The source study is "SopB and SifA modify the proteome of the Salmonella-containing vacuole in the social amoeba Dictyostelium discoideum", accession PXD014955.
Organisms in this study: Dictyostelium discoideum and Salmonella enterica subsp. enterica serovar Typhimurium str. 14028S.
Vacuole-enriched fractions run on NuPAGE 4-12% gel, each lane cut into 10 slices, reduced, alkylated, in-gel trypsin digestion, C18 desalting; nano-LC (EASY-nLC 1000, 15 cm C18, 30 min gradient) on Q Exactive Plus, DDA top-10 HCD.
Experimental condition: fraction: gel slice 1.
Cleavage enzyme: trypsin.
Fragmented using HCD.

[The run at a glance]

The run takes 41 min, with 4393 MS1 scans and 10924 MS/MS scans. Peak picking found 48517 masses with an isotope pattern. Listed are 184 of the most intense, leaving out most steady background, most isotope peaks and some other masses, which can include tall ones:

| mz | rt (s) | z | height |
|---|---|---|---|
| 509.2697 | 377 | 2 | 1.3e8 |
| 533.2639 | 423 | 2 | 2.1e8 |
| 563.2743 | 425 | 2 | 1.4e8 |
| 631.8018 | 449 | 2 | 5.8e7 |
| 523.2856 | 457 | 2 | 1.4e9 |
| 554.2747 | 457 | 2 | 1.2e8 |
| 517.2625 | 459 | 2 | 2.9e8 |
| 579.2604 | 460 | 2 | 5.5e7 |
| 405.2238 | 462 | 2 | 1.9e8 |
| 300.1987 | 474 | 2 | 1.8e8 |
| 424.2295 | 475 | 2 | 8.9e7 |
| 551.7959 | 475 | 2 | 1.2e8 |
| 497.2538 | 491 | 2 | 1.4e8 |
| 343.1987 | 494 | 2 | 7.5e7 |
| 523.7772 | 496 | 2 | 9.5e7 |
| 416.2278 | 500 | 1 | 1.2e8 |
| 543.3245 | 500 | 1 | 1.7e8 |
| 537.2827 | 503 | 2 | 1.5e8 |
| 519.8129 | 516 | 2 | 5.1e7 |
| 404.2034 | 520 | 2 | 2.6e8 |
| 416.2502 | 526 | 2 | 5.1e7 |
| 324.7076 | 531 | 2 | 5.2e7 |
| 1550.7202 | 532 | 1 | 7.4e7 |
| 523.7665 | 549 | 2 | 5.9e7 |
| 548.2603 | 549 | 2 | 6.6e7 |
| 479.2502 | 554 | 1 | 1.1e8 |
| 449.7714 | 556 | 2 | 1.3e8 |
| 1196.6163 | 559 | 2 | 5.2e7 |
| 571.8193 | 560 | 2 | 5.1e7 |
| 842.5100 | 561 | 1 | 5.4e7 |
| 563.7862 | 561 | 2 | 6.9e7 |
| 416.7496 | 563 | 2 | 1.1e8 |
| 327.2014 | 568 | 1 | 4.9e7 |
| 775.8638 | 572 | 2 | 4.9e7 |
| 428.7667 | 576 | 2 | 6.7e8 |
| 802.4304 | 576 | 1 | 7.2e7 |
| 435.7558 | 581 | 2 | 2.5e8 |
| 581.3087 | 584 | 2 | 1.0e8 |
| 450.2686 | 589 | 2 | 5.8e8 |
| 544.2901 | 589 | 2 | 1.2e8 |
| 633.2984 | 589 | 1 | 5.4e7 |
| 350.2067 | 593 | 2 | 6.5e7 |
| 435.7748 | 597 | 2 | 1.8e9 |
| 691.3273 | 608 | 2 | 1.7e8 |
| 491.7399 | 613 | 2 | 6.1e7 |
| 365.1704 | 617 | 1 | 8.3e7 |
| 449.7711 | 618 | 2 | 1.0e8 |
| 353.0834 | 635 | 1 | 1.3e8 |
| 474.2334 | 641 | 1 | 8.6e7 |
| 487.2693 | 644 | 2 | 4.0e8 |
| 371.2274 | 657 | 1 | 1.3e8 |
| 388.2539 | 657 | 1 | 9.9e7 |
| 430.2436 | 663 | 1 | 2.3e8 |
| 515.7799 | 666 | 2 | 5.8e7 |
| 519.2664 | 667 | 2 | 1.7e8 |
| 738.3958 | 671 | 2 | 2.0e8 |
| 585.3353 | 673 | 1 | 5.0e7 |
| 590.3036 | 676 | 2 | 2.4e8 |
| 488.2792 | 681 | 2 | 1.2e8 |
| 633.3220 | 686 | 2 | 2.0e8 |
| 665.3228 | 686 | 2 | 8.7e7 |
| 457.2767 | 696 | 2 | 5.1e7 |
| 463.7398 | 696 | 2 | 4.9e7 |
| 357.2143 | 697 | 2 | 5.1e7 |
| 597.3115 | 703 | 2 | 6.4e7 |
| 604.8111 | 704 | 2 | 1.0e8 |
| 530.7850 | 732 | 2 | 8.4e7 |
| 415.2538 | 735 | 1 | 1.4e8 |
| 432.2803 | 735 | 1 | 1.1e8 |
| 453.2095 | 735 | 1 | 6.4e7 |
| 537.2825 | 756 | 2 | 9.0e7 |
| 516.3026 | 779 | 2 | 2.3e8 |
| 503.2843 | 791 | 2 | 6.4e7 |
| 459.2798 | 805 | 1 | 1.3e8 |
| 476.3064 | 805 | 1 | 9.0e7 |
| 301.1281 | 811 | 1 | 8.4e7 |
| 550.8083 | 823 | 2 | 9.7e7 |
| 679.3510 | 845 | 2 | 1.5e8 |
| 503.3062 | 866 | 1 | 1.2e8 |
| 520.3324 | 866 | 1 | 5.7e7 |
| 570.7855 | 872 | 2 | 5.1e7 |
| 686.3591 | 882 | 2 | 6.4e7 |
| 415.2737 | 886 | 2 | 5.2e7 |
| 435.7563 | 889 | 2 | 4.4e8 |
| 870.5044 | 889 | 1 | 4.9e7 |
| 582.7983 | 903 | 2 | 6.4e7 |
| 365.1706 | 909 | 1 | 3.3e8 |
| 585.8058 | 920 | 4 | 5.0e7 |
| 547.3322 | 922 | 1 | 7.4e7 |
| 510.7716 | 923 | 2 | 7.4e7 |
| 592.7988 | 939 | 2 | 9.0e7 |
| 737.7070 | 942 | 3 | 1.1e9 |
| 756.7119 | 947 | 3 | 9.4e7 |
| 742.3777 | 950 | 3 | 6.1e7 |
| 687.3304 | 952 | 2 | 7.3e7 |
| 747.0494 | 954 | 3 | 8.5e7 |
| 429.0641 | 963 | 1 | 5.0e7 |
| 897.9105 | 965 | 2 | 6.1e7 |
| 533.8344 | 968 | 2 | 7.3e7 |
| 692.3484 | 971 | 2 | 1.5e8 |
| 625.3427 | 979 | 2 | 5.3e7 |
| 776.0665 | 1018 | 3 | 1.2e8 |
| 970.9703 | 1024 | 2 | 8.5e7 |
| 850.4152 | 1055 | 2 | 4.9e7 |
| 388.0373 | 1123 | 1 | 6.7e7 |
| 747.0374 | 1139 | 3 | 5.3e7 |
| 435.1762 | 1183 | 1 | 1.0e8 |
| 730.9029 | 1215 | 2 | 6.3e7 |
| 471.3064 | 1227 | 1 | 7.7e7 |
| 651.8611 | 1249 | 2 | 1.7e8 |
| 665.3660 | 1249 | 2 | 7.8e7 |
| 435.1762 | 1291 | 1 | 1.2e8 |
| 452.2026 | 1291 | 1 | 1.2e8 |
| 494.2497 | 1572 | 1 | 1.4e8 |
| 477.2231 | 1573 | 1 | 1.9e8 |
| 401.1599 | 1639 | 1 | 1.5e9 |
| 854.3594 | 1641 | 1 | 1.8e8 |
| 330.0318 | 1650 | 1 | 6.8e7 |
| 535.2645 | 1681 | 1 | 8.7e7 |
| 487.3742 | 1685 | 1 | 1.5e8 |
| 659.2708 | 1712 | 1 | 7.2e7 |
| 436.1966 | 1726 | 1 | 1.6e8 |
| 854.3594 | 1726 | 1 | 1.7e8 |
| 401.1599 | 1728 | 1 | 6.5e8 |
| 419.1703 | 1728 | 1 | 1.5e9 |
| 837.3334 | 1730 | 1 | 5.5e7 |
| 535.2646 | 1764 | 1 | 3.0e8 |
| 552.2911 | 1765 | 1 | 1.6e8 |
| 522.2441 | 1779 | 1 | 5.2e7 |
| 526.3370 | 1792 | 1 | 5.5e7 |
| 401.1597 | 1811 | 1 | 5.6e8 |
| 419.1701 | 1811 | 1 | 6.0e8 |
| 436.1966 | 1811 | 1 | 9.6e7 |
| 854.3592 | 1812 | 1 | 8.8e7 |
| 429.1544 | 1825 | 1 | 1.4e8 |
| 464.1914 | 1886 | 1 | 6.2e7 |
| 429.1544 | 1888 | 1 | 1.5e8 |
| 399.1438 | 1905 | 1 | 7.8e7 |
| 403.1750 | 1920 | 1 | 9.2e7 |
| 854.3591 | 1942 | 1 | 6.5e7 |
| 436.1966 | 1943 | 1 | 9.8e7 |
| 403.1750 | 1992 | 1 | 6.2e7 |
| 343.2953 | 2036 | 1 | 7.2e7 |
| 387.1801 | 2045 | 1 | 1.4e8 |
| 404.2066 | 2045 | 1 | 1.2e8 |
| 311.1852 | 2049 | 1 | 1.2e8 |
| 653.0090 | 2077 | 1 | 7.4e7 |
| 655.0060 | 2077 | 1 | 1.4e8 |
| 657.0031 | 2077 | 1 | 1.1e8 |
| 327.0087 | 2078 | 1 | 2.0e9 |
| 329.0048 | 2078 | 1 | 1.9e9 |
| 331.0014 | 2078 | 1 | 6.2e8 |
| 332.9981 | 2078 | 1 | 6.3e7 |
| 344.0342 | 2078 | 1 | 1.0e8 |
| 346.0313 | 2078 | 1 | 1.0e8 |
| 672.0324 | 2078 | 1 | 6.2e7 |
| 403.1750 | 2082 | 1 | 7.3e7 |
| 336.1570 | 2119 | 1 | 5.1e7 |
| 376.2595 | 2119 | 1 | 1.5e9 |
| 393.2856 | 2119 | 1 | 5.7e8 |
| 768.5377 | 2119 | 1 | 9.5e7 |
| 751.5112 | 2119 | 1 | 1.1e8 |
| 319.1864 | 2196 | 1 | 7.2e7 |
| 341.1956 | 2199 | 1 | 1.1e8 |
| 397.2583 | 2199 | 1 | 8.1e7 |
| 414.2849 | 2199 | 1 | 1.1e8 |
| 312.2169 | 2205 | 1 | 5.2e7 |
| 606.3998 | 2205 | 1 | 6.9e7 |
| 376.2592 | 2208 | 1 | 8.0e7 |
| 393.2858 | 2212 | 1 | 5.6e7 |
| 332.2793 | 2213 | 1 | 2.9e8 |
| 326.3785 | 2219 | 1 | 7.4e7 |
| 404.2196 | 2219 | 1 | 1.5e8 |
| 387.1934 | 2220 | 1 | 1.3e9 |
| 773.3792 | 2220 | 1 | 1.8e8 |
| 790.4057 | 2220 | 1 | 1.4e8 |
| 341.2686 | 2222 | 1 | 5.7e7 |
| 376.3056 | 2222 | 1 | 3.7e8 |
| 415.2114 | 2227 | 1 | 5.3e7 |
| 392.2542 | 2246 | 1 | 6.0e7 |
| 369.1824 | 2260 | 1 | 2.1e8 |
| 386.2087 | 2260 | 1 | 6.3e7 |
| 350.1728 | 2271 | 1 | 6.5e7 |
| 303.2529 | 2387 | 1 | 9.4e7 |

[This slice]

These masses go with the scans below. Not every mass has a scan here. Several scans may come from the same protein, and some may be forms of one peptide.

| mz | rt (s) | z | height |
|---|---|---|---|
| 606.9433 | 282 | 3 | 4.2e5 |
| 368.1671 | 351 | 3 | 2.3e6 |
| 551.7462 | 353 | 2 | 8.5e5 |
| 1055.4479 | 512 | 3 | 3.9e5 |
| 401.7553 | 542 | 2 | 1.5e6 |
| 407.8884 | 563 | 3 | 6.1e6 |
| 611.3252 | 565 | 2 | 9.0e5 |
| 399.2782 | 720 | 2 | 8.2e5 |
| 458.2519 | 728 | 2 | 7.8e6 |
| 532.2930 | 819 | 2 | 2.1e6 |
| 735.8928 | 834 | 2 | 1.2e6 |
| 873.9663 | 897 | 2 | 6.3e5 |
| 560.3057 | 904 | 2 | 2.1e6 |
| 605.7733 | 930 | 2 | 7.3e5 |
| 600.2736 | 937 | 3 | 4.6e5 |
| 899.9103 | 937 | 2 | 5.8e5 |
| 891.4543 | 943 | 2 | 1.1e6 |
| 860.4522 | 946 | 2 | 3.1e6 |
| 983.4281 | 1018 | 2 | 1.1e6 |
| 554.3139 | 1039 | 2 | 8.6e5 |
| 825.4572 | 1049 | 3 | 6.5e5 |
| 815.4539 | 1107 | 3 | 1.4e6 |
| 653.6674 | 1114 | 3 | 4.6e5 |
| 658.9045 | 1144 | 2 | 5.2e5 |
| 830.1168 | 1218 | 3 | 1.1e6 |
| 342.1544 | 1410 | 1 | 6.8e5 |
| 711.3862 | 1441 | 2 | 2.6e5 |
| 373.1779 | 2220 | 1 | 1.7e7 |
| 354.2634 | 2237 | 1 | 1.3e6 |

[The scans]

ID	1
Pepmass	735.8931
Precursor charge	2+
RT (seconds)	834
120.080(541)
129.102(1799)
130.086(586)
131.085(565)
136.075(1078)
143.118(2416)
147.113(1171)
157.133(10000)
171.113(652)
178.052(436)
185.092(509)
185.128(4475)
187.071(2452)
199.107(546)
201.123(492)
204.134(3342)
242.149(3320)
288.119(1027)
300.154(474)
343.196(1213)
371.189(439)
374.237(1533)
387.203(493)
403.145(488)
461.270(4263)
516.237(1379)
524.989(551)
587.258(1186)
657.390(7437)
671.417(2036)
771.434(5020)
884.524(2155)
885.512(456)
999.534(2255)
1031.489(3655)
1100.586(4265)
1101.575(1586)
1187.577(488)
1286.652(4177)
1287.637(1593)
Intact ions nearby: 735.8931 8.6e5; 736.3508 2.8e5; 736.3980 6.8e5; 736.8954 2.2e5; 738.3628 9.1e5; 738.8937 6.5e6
Fragment matches:
mz,ion
157.133,a2
657.390,y7
771.434,y8
185.128,b2
1100.586,y11
461.270,y5
1286.652,y13
204.134,y2
242.149,b3
187.071,int GE
143.118,int LG-CO
999.534,y10
884.524,y9
129.102,y1-H2O
374.237,y4
343.196,a4
587.258,b6
147.113,y1
288.119,int GET
171.113,int LG
130.086,y1-NH3
403.145,int GETD
300.154,int LGE
371.189,b4
Hits: {"ALGETDINPVSGIGK": "high, 99%"}
Source protein: Oligopeptide transporter (DDB_G0291554, Q54EF1)

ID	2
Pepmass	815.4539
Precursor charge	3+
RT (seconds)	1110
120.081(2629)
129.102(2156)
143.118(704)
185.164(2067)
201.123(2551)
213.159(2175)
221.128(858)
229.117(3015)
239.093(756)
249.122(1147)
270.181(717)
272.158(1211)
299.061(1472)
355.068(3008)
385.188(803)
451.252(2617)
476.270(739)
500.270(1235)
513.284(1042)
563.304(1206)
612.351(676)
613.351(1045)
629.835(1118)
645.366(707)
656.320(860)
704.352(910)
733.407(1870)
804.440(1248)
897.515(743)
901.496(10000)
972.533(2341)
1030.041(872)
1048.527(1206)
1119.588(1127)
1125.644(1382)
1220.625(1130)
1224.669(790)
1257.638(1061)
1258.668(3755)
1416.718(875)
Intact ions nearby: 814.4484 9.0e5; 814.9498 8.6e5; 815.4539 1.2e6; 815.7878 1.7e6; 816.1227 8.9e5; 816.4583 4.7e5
Fragment matches:
mz,ion
901.496,y9
229.117,b2
120.081,immonium F
451.252,y9 2+
201.123,a2
972.533,y10
129.102,y1-H2O
733.407,y7
804.440,y8
500.270,b5
272.158,int TGI
563.304,y5
249.122,int TF
613.351,b6
221.128,int TF-CO
385.188,int PGMV
476.270,y4
Hits: {"VETGIIKPGMVVTFAPAGLSTEVK": "fairly high, 90%"}
Source protein: Elongation factor 1-alpha (eef1a1, P0CT31)

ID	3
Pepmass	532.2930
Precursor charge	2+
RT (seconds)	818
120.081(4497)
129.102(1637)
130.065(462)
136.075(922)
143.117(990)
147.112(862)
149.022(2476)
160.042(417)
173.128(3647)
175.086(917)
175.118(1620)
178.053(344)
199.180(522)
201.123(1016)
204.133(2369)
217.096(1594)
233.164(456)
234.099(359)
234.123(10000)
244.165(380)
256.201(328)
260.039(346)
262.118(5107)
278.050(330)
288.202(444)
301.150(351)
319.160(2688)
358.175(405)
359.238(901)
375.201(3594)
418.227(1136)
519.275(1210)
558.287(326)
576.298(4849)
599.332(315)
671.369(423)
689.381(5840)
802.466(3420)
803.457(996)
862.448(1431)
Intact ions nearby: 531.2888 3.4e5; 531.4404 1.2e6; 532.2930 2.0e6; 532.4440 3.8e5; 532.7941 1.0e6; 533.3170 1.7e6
Fragment matches:
mz,ion
234.123,a2
689.381,y7
262.118,b2
576.298,y6
120.081,immonium F
173.128,int TV-CO
375.201,b3
802.466,y8
319.160,y3
204.133,y2
129.102,y1-H2O
519.275,y5
418.227,y4
201.123,int TV
147.112,y1
671.369,y7-H2O
358.175,b3-NH3
301.150,y3-H2O
558.287,y6-H2O
Hits: {"NFILGTVDGK": "high, 99%"}
Source protein: Uncharacterized protein (DDB_G0281185, Q54UA6)

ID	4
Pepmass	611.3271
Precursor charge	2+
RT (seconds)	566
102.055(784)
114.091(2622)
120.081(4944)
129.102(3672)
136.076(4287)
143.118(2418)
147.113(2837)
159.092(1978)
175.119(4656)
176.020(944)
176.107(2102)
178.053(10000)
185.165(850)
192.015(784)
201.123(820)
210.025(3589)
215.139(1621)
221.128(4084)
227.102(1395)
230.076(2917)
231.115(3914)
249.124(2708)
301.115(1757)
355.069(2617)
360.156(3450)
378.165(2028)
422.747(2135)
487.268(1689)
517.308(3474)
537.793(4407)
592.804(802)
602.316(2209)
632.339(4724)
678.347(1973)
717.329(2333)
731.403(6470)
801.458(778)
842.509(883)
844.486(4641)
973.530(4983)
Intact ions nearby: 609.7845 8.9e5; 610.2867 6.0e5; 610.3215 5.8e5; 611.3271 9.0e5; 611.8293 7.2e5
Fragment matches:
mz,ion
731.403,y6
973.530,y8
120.081,immonium F
632.339,y5
175.119,y1
844.486,y7
537.793,y9 2+
221.128,a2
231.115,b2-H2O
517.308,y4
360.156,b3-H2O
249.124,b2
602.316,p-H2O 2+
422.747,y7 2+
378.165,b3
487.268,y8 2+
102.055,immonium E
Hits: {"FTEIVDKVDR": "high, 99%"}
Source protein: Elongation factor 1-alpha (eef1a1, P0CT31)

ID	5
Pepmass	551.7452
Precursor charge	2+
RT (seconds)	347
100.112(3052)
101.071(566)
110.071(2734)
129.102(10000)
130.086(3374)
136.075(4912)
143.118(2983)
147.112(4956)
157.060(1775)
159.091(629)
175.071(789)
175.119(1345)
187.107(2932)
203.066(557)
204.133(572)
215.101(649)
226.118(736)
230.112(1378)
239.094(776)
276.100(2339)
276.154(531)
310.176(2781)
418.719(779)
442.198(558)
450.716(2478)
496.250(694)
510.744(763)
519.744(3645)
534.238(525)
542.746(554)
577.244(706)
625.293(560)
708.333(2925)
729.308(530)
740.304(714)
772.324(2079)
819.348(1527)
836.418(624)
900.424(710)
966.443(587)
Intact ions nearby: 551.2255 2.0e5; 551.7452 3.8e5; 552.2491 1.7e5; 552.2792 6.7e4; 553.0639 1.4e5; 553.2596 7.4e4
Fragment matches:
mz,ion
129.102,y1-H2O
147.112,y1
136.075,immonium Y
519.744,p-CH4SO 2+
130.086,y1-NH3
708.333,y5-CH4SO
310.176,y2
450.716,y6 2+
772.324,y5
175.071,a2
418.719,y6-CH4SO 2+
900.424,y6
496.250,y3
159.091,immonium W
625.293,y4
442.198,y6-NH3 2+
203.066,b2
542.746,p-H2O 2+
Hits: {"SDKM(+15.99)EWYK": "high, 99%"}
Source protein: Elongation factor 1-alpha (eef1a1, P0CT31)

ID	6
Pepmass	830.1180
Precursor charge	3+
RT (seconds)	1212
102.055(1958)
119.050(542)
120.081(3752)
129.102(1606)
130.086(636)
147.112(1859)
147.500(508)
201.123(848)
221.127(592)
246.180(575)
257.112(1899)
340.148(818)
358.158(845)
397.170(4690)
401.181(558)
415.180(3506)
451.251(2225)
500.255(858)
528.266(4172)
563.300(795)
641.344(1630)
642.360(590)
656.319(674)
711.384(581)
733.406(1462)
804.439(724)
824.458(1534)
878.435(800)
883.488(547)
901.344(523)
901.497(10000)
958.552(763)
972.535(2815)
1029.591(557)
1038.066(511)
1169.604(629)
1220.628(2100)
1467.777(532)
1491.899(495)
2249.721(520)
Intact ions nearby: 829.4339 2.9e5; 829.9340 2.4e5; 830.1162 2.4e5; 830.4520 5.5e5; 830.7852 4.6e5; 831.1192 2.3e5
Relative to scan 2, this peptide measures about 43.99 Da heavier. The peaks in common include scan 2's y5, y7, y8, y9, y9 2+ and y10.
Fragment matches:
mz,ion
901.497,y9
397.170,b4-H2O
528.266,b5
120.081,immonium F
415.180,b4
972.535,y10
451.251,y9 2+
1220.628,y12
102.055,immonium E
257.112,b2
147.112,y1
641.344,b6
129.102,y1-H2O
733.406,y7
201.123,int VT
358.158,b3
340.148,b3-H2O
563.300,y5
804.439,y8
130.086,y1-NH3
1169.604,b11
246.180,y2
401.181,int PGM(+15.99)V
883.488,y9-H2O
Hits: {"(+27.99)-VETGIIKPGM(+15.99)VVTFAPAGLSTEVK": "fairly high, 90%"}
Source protein: Elongation factor 1-alpha (eef1a1, P0CT31)

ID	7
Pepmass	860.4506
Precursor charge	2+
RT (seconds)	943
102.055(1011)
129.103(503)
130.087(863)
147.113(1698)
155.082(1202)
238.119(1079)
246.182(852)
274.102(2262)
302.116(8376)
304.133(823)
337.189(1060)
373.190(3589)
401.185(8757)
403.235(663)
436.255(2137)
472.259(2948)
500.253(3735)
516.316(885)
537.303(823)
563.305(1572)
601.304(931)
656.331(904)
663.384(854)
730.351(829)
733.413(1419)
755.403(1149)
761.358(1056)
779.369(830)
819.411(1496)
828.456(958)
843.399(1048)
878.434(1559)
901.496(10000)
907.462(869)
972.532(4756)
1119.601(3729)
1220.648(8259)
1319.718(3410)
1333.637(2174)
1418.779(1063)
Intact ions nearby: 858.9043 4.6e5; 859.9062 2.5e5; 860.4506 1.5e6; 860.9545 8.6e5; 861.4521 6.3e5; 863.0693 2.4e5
Against scan 2, the neutral mass is about 724.45 Da lighter. Recurring here: that scan's y5, y7, y9 and y10.
Fragment matches:
mz,ion
901.496,y9
401.185,b4
302.116,b3
1220.648,y12
972.532,y10
500.253,b5
1119.601,y11
373.190,a4
1319.718,y13
472.259,a5
436.255,b5-CH4SO
147.113,y1
563.305,y5
819.411,b8
733.413,y7
155.082,b2
755.403,b8-CH4SO
238.119,b3-CH4SO
1418.779,y14
337.189,b4-CH4SO
102.055,immonium E
828.456,p-CH4SO 2+
601.304,b6
130.087,y1-NH3
246.182,y2
730.351,b7-H2O
304.133,int GM(+15.99)V
537.303,b6-CH4SO
129.103,y1-H2O
Hits: {"PGM(+15.99)VVTFAPAGLSTEVK": "high, 99%"}
Source protein: Elongation factor 1-alpha (eef1a1, P0CT31)

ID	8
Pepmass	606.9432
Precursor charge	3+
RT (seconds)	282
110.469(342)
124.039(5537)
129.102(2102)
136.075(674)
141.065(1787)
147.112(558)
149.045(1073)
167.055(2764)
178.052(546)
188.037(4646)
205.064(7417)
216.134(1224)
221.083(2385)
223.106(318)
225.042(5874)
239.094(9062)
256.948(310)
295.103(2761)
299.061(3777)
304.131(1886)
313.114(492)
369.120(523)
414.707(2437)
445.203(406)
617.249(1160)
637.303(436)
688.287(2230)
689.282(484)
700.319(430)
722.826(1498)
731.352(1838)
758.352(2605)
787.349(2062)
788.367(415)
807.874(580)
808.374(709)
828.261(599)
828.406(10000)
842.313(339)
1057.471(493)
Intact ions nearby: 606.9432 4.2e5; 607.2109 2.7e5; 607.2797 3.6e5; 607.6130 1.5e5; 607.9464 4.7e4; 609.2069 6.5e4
Fragment matches:
mz,ion
828.406,y7
205.064,b2
758.352,y14 2+
414.707,y7 2+
129.102,y1-H2O
304.131,b3
731.352,y6
141.065,b2-CH4SO
722.826,y13 2+
808.374,y15 2+ M+1
807.874,y15 2+
147.112,y1
1057.471,y9
445.203,int DSKN
Hits: {"GM(+15.99)VAGDSKNDPPQETEK": "fairly high, 90%"}
Source protein: Elongation factor 1-alpha (eef1a1, P0CT31)

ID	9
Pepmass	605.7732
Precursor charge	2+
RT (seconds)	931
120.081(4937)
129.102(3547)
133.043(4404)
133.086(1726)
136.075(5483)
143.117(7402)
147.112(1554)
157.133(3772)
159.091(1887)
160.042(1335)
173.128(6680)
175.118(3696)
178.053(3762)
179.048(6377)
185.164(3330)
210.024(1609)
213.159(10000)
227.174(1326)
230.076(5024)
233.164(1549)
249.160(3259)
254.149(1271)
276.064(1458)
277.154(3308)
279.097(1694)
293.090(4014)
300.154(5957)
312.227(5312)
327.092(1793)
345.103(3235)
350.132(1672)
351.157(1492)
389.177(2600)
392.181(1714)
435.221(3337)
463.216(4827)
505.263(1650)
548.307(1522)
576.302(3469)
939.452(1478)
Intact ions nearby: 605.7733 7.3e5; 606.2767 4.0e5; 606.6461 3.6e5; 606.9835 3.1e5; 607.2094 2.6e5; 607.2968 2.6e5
Fragment matches:
mz,ion
179.048,y1
300.154,b3
136.075,immonium Y
463.216,b4
133.043,immonium C(cam)
293.090,y2
157.133,a2
576.302,b5
435.221,a4
392.181,int DYL
350.132,int ADY
505.263,int DYLI
548.307,a5
276.064,y2-NH3
Hits: {"LADYLIDNNC(+57.02)": "high, 99%"}
Source protein: Profilin-2 (proB, P26200)

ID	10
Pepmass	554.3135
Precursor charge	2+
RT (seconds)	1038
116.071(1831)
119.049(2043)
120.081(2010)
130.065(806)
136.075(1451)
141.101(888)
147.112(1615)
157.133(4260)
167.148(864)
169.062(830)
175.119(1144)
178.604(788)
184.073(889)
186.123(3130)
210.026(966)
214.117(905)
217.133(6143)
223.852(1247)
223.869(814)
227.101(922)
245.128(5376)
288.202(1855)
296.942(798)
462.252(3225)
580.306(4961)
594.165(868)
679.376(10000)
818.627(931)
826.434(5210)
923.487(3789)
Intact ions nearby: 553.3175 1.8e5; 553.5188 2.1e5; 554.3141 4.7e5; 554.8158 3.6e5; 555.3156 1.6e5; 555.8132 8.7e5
Fragment matches:
mz,ion
679.376,y5
217.133,int PF-CO
245.128,int PF
826.434,y6
580.306,y4
157.133,a2
923.487,y7
462.252,y7 2+
120.081,immonium F
288.202,y2
136.075,immonium Y
175.119,y1
Hits: {"AIPFVYELR": "high, 98%"}
Source protein: Protein PIEZO homolog (DDB_G0282801, Q54S52)

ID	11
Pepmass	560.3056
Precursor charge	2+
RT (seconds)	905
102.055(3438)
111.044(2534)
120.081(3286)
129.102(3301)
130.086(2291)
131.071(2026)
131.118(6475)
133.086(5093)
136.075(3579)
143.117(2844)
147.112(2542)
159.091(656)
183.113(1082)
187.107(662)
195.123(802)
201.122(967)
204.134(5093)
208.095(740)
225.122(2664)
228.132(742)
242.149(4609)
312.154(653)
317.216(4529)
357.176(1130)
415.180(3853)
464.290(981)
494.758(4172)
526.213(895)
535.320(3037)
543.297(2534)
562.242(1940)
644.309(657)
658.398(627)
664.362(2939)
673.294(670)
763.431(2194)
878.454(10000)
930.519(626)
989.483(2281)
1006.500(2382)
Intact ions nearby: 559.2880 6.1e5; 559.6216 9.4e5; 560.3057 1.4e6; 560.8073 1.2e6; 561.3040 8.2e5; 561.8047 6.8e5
Fragment matches:
mz,ion
878.454,y8
204.134,y2
242.149,b2
317.216,y3
494.758,y9-H2O 2+
415.180,int DVEA
102.055,immonium E
129.102,y1-H2O
120.081,immonium F
535.320,y5
664.362,y6
225.122,b2-NH3
147.112,y1
1006.500,y9
130.086,y1-NH3
989.483,y9-NH3
763.431,y7
357.176,b3
464.290,y4
187.107,y2-NH3
Hits: {"IQDVEAFLGK": "high, 99%"}
Source protein: Uncharacterized protein (DDB_G0281185, Q54UA6)

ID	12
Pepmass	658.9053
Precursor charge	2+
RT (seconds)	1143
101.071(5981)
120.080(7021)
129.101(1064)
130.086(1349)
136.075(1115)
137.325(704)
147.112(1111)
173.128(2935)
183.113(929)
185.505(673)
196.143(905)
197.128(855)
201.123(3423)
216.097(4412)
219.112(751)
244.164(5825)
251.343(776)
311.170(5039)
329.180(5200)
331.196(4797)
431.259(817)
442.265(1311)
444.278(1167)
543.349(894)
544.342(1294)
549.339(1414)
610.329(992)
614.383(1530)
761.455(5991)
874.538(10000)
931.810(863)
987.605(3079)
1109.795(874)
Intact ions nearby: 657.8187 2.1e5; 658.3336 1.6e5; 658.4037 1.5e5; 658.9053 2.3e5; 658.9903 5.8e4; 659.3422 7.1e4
Fragment matches:
mz,ion
874.538,y8
120.080,immonium F
761.455,y7
101.071,immonium Q
244.164,y2
329.180,b3
311.170,b3-H2O
331.196,y3
216.097,int SQ
201.123,b2
987.605,y9
173.128,a2
614.383,y6
549.339,y10-H2O 2+
130.086,y1-NH3
442.265,b4
444.278,y4
147.112,y1
129.101,y1-H2O
183.113,b2-H2O
543.349,y5
219.112,int FA
Hits: {"ISQILFAVISPK with an M+1 precursor": "high, 99%"}
Source protein: Oligopeptide transporter (DDB_G0291554, Q54EF1)

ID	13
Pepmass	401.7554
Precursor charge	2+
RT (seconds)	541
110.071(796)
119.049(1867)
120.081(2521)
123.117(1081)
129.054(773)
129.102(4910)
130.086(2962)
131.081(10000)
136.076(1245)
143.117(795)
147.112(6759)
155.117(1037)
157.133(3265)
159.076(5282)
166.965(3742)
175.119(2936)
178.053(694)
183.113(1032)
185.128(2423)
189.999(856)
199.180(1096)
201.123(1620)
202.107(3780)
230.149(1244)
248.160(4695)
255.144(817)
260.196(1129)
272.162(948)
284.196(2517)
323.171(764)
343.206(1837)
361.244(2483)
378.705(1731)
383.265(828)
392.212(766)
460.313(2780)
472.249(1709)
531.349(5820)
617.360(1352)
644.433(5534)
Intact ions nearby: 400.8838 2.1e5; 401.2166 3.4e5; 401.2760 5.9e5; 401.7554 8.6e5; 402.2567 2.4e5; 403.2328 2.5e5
Fragment matches:
mz,ion
131.081,a2
147.112,y1
531.349,y5
644.433,y6
159.076,b2
129.102,y1-H2O
248.160,y2
157.133,int AL-CO
130.086,y1-NH3
460.313,y4
284.196,int LAV
361.244,y3
185.128,int AL
230.149,y2-H2O
272.162,b3
Hits: {"SALAVITK": "high, 99%"}
Source protein: Uncharacterized protein (DDB_G0281185, Q54UA6)

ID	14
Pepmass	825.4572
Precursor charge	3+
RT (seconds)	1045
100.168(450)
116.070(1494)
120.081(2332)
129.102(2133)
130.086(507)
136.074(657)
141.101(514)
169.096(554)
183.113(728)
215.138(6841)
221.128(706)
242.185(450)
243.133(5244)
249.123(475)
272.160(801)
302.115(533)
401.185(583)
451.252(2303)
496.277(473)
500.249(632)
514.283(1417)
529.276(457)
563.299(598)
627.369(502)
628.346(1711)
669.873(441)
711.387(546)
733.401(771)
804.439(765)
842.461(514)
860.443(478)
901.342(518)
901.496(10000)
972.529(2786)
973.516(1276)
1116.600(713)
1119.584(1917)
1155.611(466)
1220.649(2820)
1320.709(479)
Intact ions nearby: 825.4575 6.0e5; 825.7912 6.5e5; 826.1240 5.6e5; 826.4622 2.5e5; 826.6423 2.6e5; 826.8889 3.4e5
Fragment matches:
mz,ion
901.496,y9
215.138,a2
243.133,b2
1220.649,y12
972.529,y10
120.081,immonium F
451.252,y9 2+
129.102,y1-H2O
1119.584,y11
514.283,b5
272.160,int TGI
733.401,y7
804.439,y8
1116.600,y22 2+
221.128,int TF-CO
500.249,int PGM(+15.99)VV
563.299,y5
401.185,int PGM(+15.99)V
169.096,int AP
302.115,int PGM(+15.99)
141.101,int AP-CO
130.086,y1-NH3
627.369,b6
860.443,y17 2+
249.123,int TF
496.277,b5-H2O
1155.611,b23-H2O 2+
242.185,int IK
669.873,b13-NH3 2+
Hits: {"VE(+14.02)TGIIKPGM(+15.99)VVTFAPAGLSTEVK": "low, 40%", "none of these": "low, 60%"}
Source protein: Elongation factor 1-alpha (eef1a1, P0CT31), if the peptide is right

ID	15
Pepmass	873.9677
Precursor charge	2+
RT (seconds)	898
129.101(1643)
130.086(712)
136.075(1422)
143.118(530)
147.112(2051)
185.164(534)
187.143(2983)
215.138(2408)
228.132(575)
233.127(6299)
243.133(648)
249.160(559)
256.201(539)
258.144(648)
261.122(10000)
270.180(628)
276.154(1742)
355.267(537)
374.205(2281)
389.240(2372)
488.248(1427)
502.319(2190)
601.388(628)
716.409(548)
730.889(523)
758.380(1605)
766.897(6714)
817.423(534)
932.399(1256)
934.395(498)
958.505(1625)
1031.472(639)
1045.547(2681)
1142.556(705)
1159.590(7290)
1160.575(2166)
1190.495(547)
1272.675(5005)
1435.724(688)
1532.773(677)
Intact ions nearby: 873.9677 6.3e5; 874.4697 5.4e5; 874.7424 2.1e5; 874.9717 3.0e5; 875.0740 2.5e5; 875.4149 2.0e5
Fragment matches:
mz,ion
261.122,int PY
1159.590,y10
766.897,y13 2+
233.127,int PY-CO
1272.675,y11
187.143,a2
1045.547,y9
215.138,b2
389.240,y3
374.205,int PYI
502.319,y4
147.112,y1
276.154,y2
129.101,y1-H2O
958.505,y8
758.380,y13-NH3 2+
488.248,int PYIN
136.075,immonium Y
130.086,y1-NH3
1142.556,y10-NH3
1435.724,y12
1532.773,y13
243.133,int LE
258.144,y2-H2O
601.388,y5
228.132,int IN
716.409,y6
817.423,y14 2+
Hits: {"LTPYINSNQDVILEK": "high, 99%"}
Source protein: DUF214 family protein (DDB_G0285663, Q54MU0)

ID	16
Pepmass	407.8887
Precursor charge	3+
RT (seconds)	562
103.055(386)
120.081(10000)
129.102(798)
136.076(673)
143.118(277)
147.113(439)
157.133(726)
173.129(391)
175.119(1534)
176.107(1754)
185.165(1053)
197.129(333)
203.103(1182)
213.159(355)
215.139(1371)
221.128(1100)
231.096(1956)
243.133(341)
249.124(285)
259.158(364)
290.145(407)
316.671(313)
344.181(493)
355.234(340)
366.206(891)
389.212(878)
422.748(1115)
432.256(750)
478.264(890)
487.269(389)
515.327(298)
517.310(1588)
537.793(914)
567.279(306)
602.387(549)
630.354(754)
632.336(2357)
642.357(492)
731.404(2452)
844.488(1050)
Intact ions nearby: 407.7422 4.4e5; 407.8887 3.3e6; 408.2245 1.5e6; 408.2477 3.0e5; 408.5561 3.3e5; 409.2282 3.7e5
The same neutral mass as scan 4, in a different charge state and at about the same time. Recurring here: that scan's y1, y4, y5, y6, y7, y7 2+, y8 2+ and y9 2+.
Fragment matches:
mz,ion
120.081,immonium F
731.404,y6
632.336,y5
231.096,int TE
517.310,y4
175.119,y1
215.139,int EI-CO
203.103,int TE-CO
422.748,y7 2+
221.128,a2
185.165,int IV-CO
844.488,y7
537.793,y9 2+
366.206,y6 2+
478.264,y8-H2O 2+
389.212,y3
344.181,int TEI
290.145,y2
487.269,y8 2+
259.158,y4 2+
213.159,int IV
243.133,int EI
316.671,y5 2+
249.124,b2
Hits: {"FTEIVDKVDR": "high, 99%"}
Source protein: Elongation factor 1-alpha (eef1a1, P0CT31)

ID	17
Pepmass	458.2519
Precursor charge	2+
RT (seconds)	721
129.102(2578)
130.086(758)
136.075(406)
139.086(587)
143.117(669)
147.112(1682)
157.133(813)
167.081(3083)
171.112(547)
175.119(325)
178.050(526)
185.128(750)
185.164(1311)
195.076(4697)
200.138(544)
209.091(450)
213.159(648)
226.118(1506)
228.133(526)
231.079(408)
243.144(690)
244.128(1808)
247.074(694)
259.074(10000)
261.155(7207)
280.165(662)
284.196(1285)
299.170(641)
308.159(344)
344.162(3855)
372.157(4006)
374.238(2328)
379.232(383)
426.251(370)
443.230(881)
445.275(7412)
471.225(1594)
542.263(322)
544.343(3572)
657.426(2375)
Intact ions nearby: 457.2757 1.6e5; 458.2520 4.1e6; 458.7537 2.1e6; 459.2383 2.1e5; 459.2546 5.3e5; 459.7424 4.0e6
Fragment matches:
mz,ion
259.074,b2
445.275,y4
261.155,y2
195.076,b2-CH4SO
372.157,b3
344.162,a3
544.343,y5
129.102,y1-H2O
657.426,y6
374.238,y3
244.128,y2-NH3
147.112,y1
471.225,b4
185.164,int IV-CO
284.196,int IVA
443.230,a4
157.133,int AI-CO
130.086,y1-NH3
185.128,int AI
243.144,y2-H2O
143.117,int VA-CO
213.159,int IV
299.170,int AIN
171.112,int VA
200.138,int IN-CO
228.133,int IN
231.079,a2
426.251,p-CH4SO 2+
308.159,b3-CH4SO
542.263,b5
Hits: {"(-17.03)-QM(+15.99)IVAINK": "high, 99%"}
Source protein: Elongation factor 1-alpha (eef1a1, P0CT31)

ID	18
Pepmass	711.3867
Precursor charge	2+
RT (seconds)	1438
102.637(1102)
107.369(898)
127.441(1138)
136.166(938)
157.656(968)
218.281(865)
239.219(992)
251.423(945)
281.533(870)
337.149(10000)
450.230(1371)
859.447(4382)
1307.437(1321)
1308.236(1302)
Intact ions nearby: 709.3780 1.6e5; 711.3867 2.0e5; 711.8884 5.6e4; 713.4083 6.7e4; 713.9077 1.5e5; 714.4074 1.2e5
Fragment matches:
mz,ion
337.149,b3
859.447,y7
450.230,b4
Hits: {"(-17.03)-QPQLLYSLTTFK": "medium, 75%", "none of these": "very low, 25%"}
Source protein: Protein PIEZO homolog (DDB_G0282801, Q54S52), if the peptide is right

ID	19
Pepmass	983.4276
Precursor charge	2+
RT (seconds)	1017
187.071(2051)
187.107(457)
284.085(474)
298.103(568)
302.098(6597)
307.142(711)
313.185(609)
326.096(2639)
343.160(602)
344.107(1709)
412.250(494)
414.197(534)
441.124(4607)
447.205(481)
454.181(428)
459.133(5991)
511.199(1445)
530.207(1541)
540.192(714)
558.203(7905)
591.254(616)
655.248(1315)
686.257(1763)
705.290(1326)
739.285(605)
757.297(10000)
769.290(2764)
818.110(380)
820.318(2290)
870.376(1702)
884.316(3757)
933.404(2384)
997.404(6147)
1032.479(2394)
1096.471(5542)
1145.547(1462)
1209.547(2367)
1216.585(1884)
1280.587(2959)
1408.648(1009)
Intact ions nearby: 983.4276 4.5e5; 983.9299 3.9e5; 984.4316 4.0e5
Fragment matches:
mz,ion
757.297,b7
558.203,b5
302.098,int GED
997.404,y9
459.133,b4
1096.471,y10
441.124,b4-H2O
884.316,y8
1280.587,y12
769.290,y7
326.096,b3-H2O
1032.479,y10-CH4SO
933.404,y9-CH4SO
1209.547,y11
820.318,y8-CH4SO
187.071,a2
1216.585,y12-CH4SO
686.257,b6
344.107,b3
870.376,b8
530.207,a5
511.199,y4
705.290,y7-CH4SO
655.248,y6
1408.648,y13
540.192,b5-H2O
307.142,y2
591.254,y6-CH4SO
313.185,int QAL
739.285,b7-H2O
343.160,int DVQ
414.197,int DVQA
412.250,int VQAL
284.085,int GED-H2O
454.181,y3
Hits: {"(+42.01)-DGEDVQALVIDNGSGM(+15.99)C(+57.02)K": "high, 99%"}
Source protein: Major actin (act1, P07830) (or a close relative)

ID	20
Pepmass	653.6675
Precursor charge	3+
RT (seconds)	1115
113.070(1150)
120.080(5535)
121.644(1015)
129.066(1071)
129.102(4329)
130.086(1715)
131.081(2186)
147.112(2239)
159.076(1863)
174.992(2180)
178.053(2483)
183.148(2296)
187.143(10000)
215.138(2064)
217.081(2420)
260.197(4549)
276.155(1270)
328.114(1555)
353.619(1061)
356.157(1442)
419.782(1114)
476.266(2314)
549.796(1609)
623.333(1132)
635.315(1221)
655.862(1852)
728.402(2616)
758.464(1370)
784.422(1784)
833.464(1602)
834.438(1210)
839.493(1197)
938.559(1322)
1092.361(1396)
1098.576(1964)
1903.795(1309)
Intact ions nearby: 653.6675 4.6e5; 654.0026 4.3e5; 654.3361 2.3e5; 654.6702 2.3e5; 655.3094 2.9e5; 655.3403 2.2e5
Fragment matches:
mz,ion
120.080,immonium F
129.102,y1-H2O
728.402,y12 2+
476.266,y4
147.112,y1
131.081,a2
1098.576,y9
159.076,b2
784.422,y13-NH3 2+
130.086,y1-NH3
549.796,y9 2+
938.559,y8
276.155,y2
839.493,y7
Hits: {"ASTDEFPLC(+57.02)VHLISLEK": "high, 99%"}
Source protein: Large ribosomal subunit protein uL16 (rpl10, Q54J69)

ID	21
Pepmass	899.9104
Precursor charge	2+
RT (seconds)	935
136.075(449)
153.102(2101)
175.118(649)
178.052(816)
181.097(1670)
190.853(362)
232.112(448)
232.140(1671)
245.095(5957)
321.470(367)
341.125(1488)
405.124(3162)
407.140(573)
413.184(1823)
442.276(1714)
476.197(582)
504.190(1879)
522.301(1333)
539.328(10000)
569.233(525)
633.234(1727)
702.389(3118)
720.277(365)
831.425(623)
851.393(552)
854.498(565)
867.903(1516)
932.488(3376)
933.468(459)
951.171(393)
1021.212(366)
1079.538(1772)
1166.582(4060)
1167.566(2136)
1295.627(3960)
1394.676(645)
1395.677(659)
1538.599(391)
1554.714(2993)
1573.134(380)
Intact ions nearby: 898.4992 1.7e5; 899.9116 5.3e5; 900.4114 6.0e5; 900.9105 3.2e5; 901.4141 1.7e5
Fragment matches:
mz,ion
539.328,y5
245.095,b2
1166.582,y10
1295.627,y11
932.488,y8
405.124,b3
702.389,y6
1554.714,y13
504.190,b4
1079.538,y9
633.234,b5
442.276,y4
232.140,y2
181.097,b2-CH4SO
867.903,p-CH4SO 2+
341.125,b3-CH4SO
522.301,y5-NH3
1395.677,y12 M+1
175.118,y1
1394.676,y12
831.425,y7
476.197,a4
407.140,int M(+15.99)C(+57.02)V
851.393,y14 2+
569.233,b5-CH4SO
136.075,immonium Y
720.277,b6
Hits: {"PM(+15.99)C(+57.02)VESFTEYPPLGR": "high, 99%"}
Source protein: Elongation factor 1-alpha (eef1a1, P0CT31)

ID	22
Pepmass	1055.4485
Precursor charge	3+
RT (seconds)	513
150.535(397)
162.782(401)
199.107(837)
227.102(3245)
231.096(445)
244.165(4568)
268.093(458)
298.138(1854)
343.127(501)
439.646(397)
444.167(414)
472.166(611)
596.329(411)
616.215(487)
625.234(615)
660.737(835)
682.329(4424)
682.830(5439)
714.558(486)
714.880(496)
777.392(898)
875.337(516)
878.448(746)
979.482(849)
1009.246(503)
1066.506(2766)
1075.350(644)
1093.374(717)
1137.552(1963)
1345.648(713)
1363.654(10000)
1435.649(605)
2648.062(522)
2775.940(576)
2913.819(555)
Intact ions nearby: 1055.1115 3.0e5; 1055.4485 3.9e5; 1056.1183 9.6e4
Fragment matches:
mz,ion
1363.654,y13
682.830,y13 2+ M+1
244.165,y2
682.329,y13 2+
227.102,int PE
1066.506,y10
1137.552,y11
298.138,int APE
777.392,y7
979.482,y9
199.107,int PE-CO
878.448,y8
1093.374,b11
1345.648,y13-H2O
1075.350,b11-H2O
472.166,b5-H2O
231.096,a2
Hits: {"EESGSSNDTDASSASDSTAPEASTTTTTTEPK with an M+2 precursor": "fairly high, 90%"}
Source protein: Uncharacterized protein (DDB_G0281185, Q54UA6)

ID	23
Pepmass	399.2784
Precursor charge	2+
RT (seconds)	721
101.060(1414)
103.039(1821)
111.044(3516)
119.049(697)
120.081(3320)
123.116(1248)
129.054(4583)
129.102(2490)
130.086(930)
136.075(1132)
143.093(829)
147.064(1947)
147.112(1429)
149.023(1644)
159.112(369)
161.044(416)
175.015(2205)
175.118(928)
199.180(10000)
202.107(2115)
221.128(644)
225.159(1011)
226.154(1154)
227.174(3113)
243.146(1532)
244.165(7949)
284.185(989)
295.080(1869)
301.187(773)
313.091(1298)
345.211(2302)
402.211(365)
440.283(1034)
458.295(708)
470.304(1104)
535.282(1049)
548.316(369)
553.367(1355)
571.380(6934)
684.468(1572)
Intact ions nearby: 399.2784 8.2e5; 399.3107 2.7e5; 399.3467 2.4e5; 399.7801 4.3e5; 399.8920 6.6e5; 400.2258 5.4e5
Fragment matches:
mz,ion
199.180,a2
244.165,y2
571.380,y5
227.174,b2
129.102,y1-H2O
345.211,y3
684.468,y6
147.112,y1
553.367,y5-H2O
226.154,y2-H2O
440.283,y4-H2O
130.086,y1-NH3
458.295,y4
Hits: {"IILLTPK": "high, 99%"}
Source protein: Enhancer of mRNA-decapping protein 4 C-terminal domain-containing protein (DDB_G0288241, Q54J96)

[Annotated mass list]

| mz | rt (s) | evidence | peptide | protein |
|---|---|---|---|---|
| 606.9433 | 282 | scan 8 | GM(+15.99)VAGDSKNDPPQETEK | eef1a1 |
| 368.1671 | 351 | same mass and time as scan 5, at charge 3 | SDKM(+15.99)EWYK | eef1a1 |
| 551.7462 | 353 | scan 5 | SDKM(+15.99)EWYK | eef1a1 |
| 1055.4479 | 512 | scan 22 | EESGSSNDTDASSASDSTAPEASTTTTTTEPK with an M+2 precursor | Uncharacterized protein (Q54UA6) |
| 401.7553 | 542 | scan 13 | SALAVITK | Uncharacterized protein (Q54UA6) |
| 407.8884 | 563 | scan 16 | FTEIVDKVDR | eef1a1 |
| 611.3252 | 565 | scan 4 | FTEIVDKVDR | eef1a1 |
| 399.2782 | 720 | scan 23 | IILLTPK | Enhancer of mRNA-decapping protein 4 C-terminal domain-containing protein (Q54J96) |
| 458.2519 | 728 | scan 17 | (-17.03)-QM(+15.99)IVAINK | eef1a1 |
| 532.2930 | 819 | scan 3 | NFILGTVDGK | Uncharacterized protein (Q54UA6) |
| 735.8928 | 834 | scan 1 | ALGETDINPVSGIGK | Oligopeptide transporter (Q54EF1) |
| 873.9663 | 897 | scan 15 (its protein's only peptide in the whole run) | LTPYINSNQDVILEK | DUF214 family protein (Q54MU0) (rests on one peptide) |
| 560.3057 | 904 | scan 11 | IQDVEAFLGK | Uncharacterized protein (Q54UA6) |
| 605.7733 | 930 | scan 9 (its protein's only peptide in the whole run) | LADYLIDNNC(+57.02) | proB (rests on one peptide) |
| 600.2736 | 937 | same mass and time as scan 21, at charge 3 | PM(+15.99)C(+57.02)VESFTEYPPLGR | eef1a1 |
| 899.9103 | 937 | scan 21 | PM(+15.99)C(+57.02)VESFTEYPPLGR | eef1a1 |
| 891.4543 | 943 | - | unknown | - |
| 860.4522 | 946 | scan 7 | PGM(+15.99)VVTFAPAGLSTEVK | eef1a1 |
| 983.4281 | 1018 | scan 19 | (+42.01)-DGEDVQALVIDNGSGM(+15.99)C(+57.02)K | act1 (or a close relative) |
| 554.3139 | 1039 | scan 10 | AIPFVYELR | DDB_G0282801 |
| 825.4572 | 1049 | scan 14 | VE(+14.02)TGIIKPGM(+15.99)VVTFAPAGLSTEVK (only a guess) | eef1a1, if the peptide is right |
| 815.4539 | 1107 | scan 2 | VETGIIKPGMVVTFAPAGLSTEVK | eef1a1 |
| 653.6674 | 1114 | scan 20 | ASTDEFPLC(+57.02)VHLISLEK | rpl10 |
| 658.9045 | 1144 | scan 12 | ISQILFAVISPK with an M+1 precursor | Oligopeptide transporter (Q54EF1) |
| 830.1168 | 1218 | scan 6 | (+27.99)-VETGIIKPGM(+15.99)VVTFAPAGLSTEVK | eef1a1 |
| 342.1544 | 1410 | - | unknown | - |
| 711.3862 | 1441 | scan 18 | (-17.03)-QPQLLYSLTTFK (uncertain) | DDB_G0282801, if the peptide is right |
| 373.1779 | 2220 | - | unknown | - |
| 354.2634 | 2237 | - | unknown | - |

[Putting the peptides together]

- Scans 1 and 12: 2 peptides of Oligopeptide transporter (DDB_G0291554, Q54EF1). These scans cover residues 554-580 of its 777 residues.
- Scans 2, 4, 5, 6, 7, 8, 16, 17 and 21: 7 peptides of Elongation factor 1-alpha (eef1a1, P0CT31). These scans cover residues 147-154, 205-212, 255-278, 311-327, 360-369 and 400-414 of its 453 residues. Scan 14 may belong here too.
- Scans 3, 11, 13 and 22: 4 peptides of Uncharacterized protein (DDB_G0281185, Q54UA6). These scans cover residues 34-43, 96-105, 370-401 and 434-441 of its 449 residues.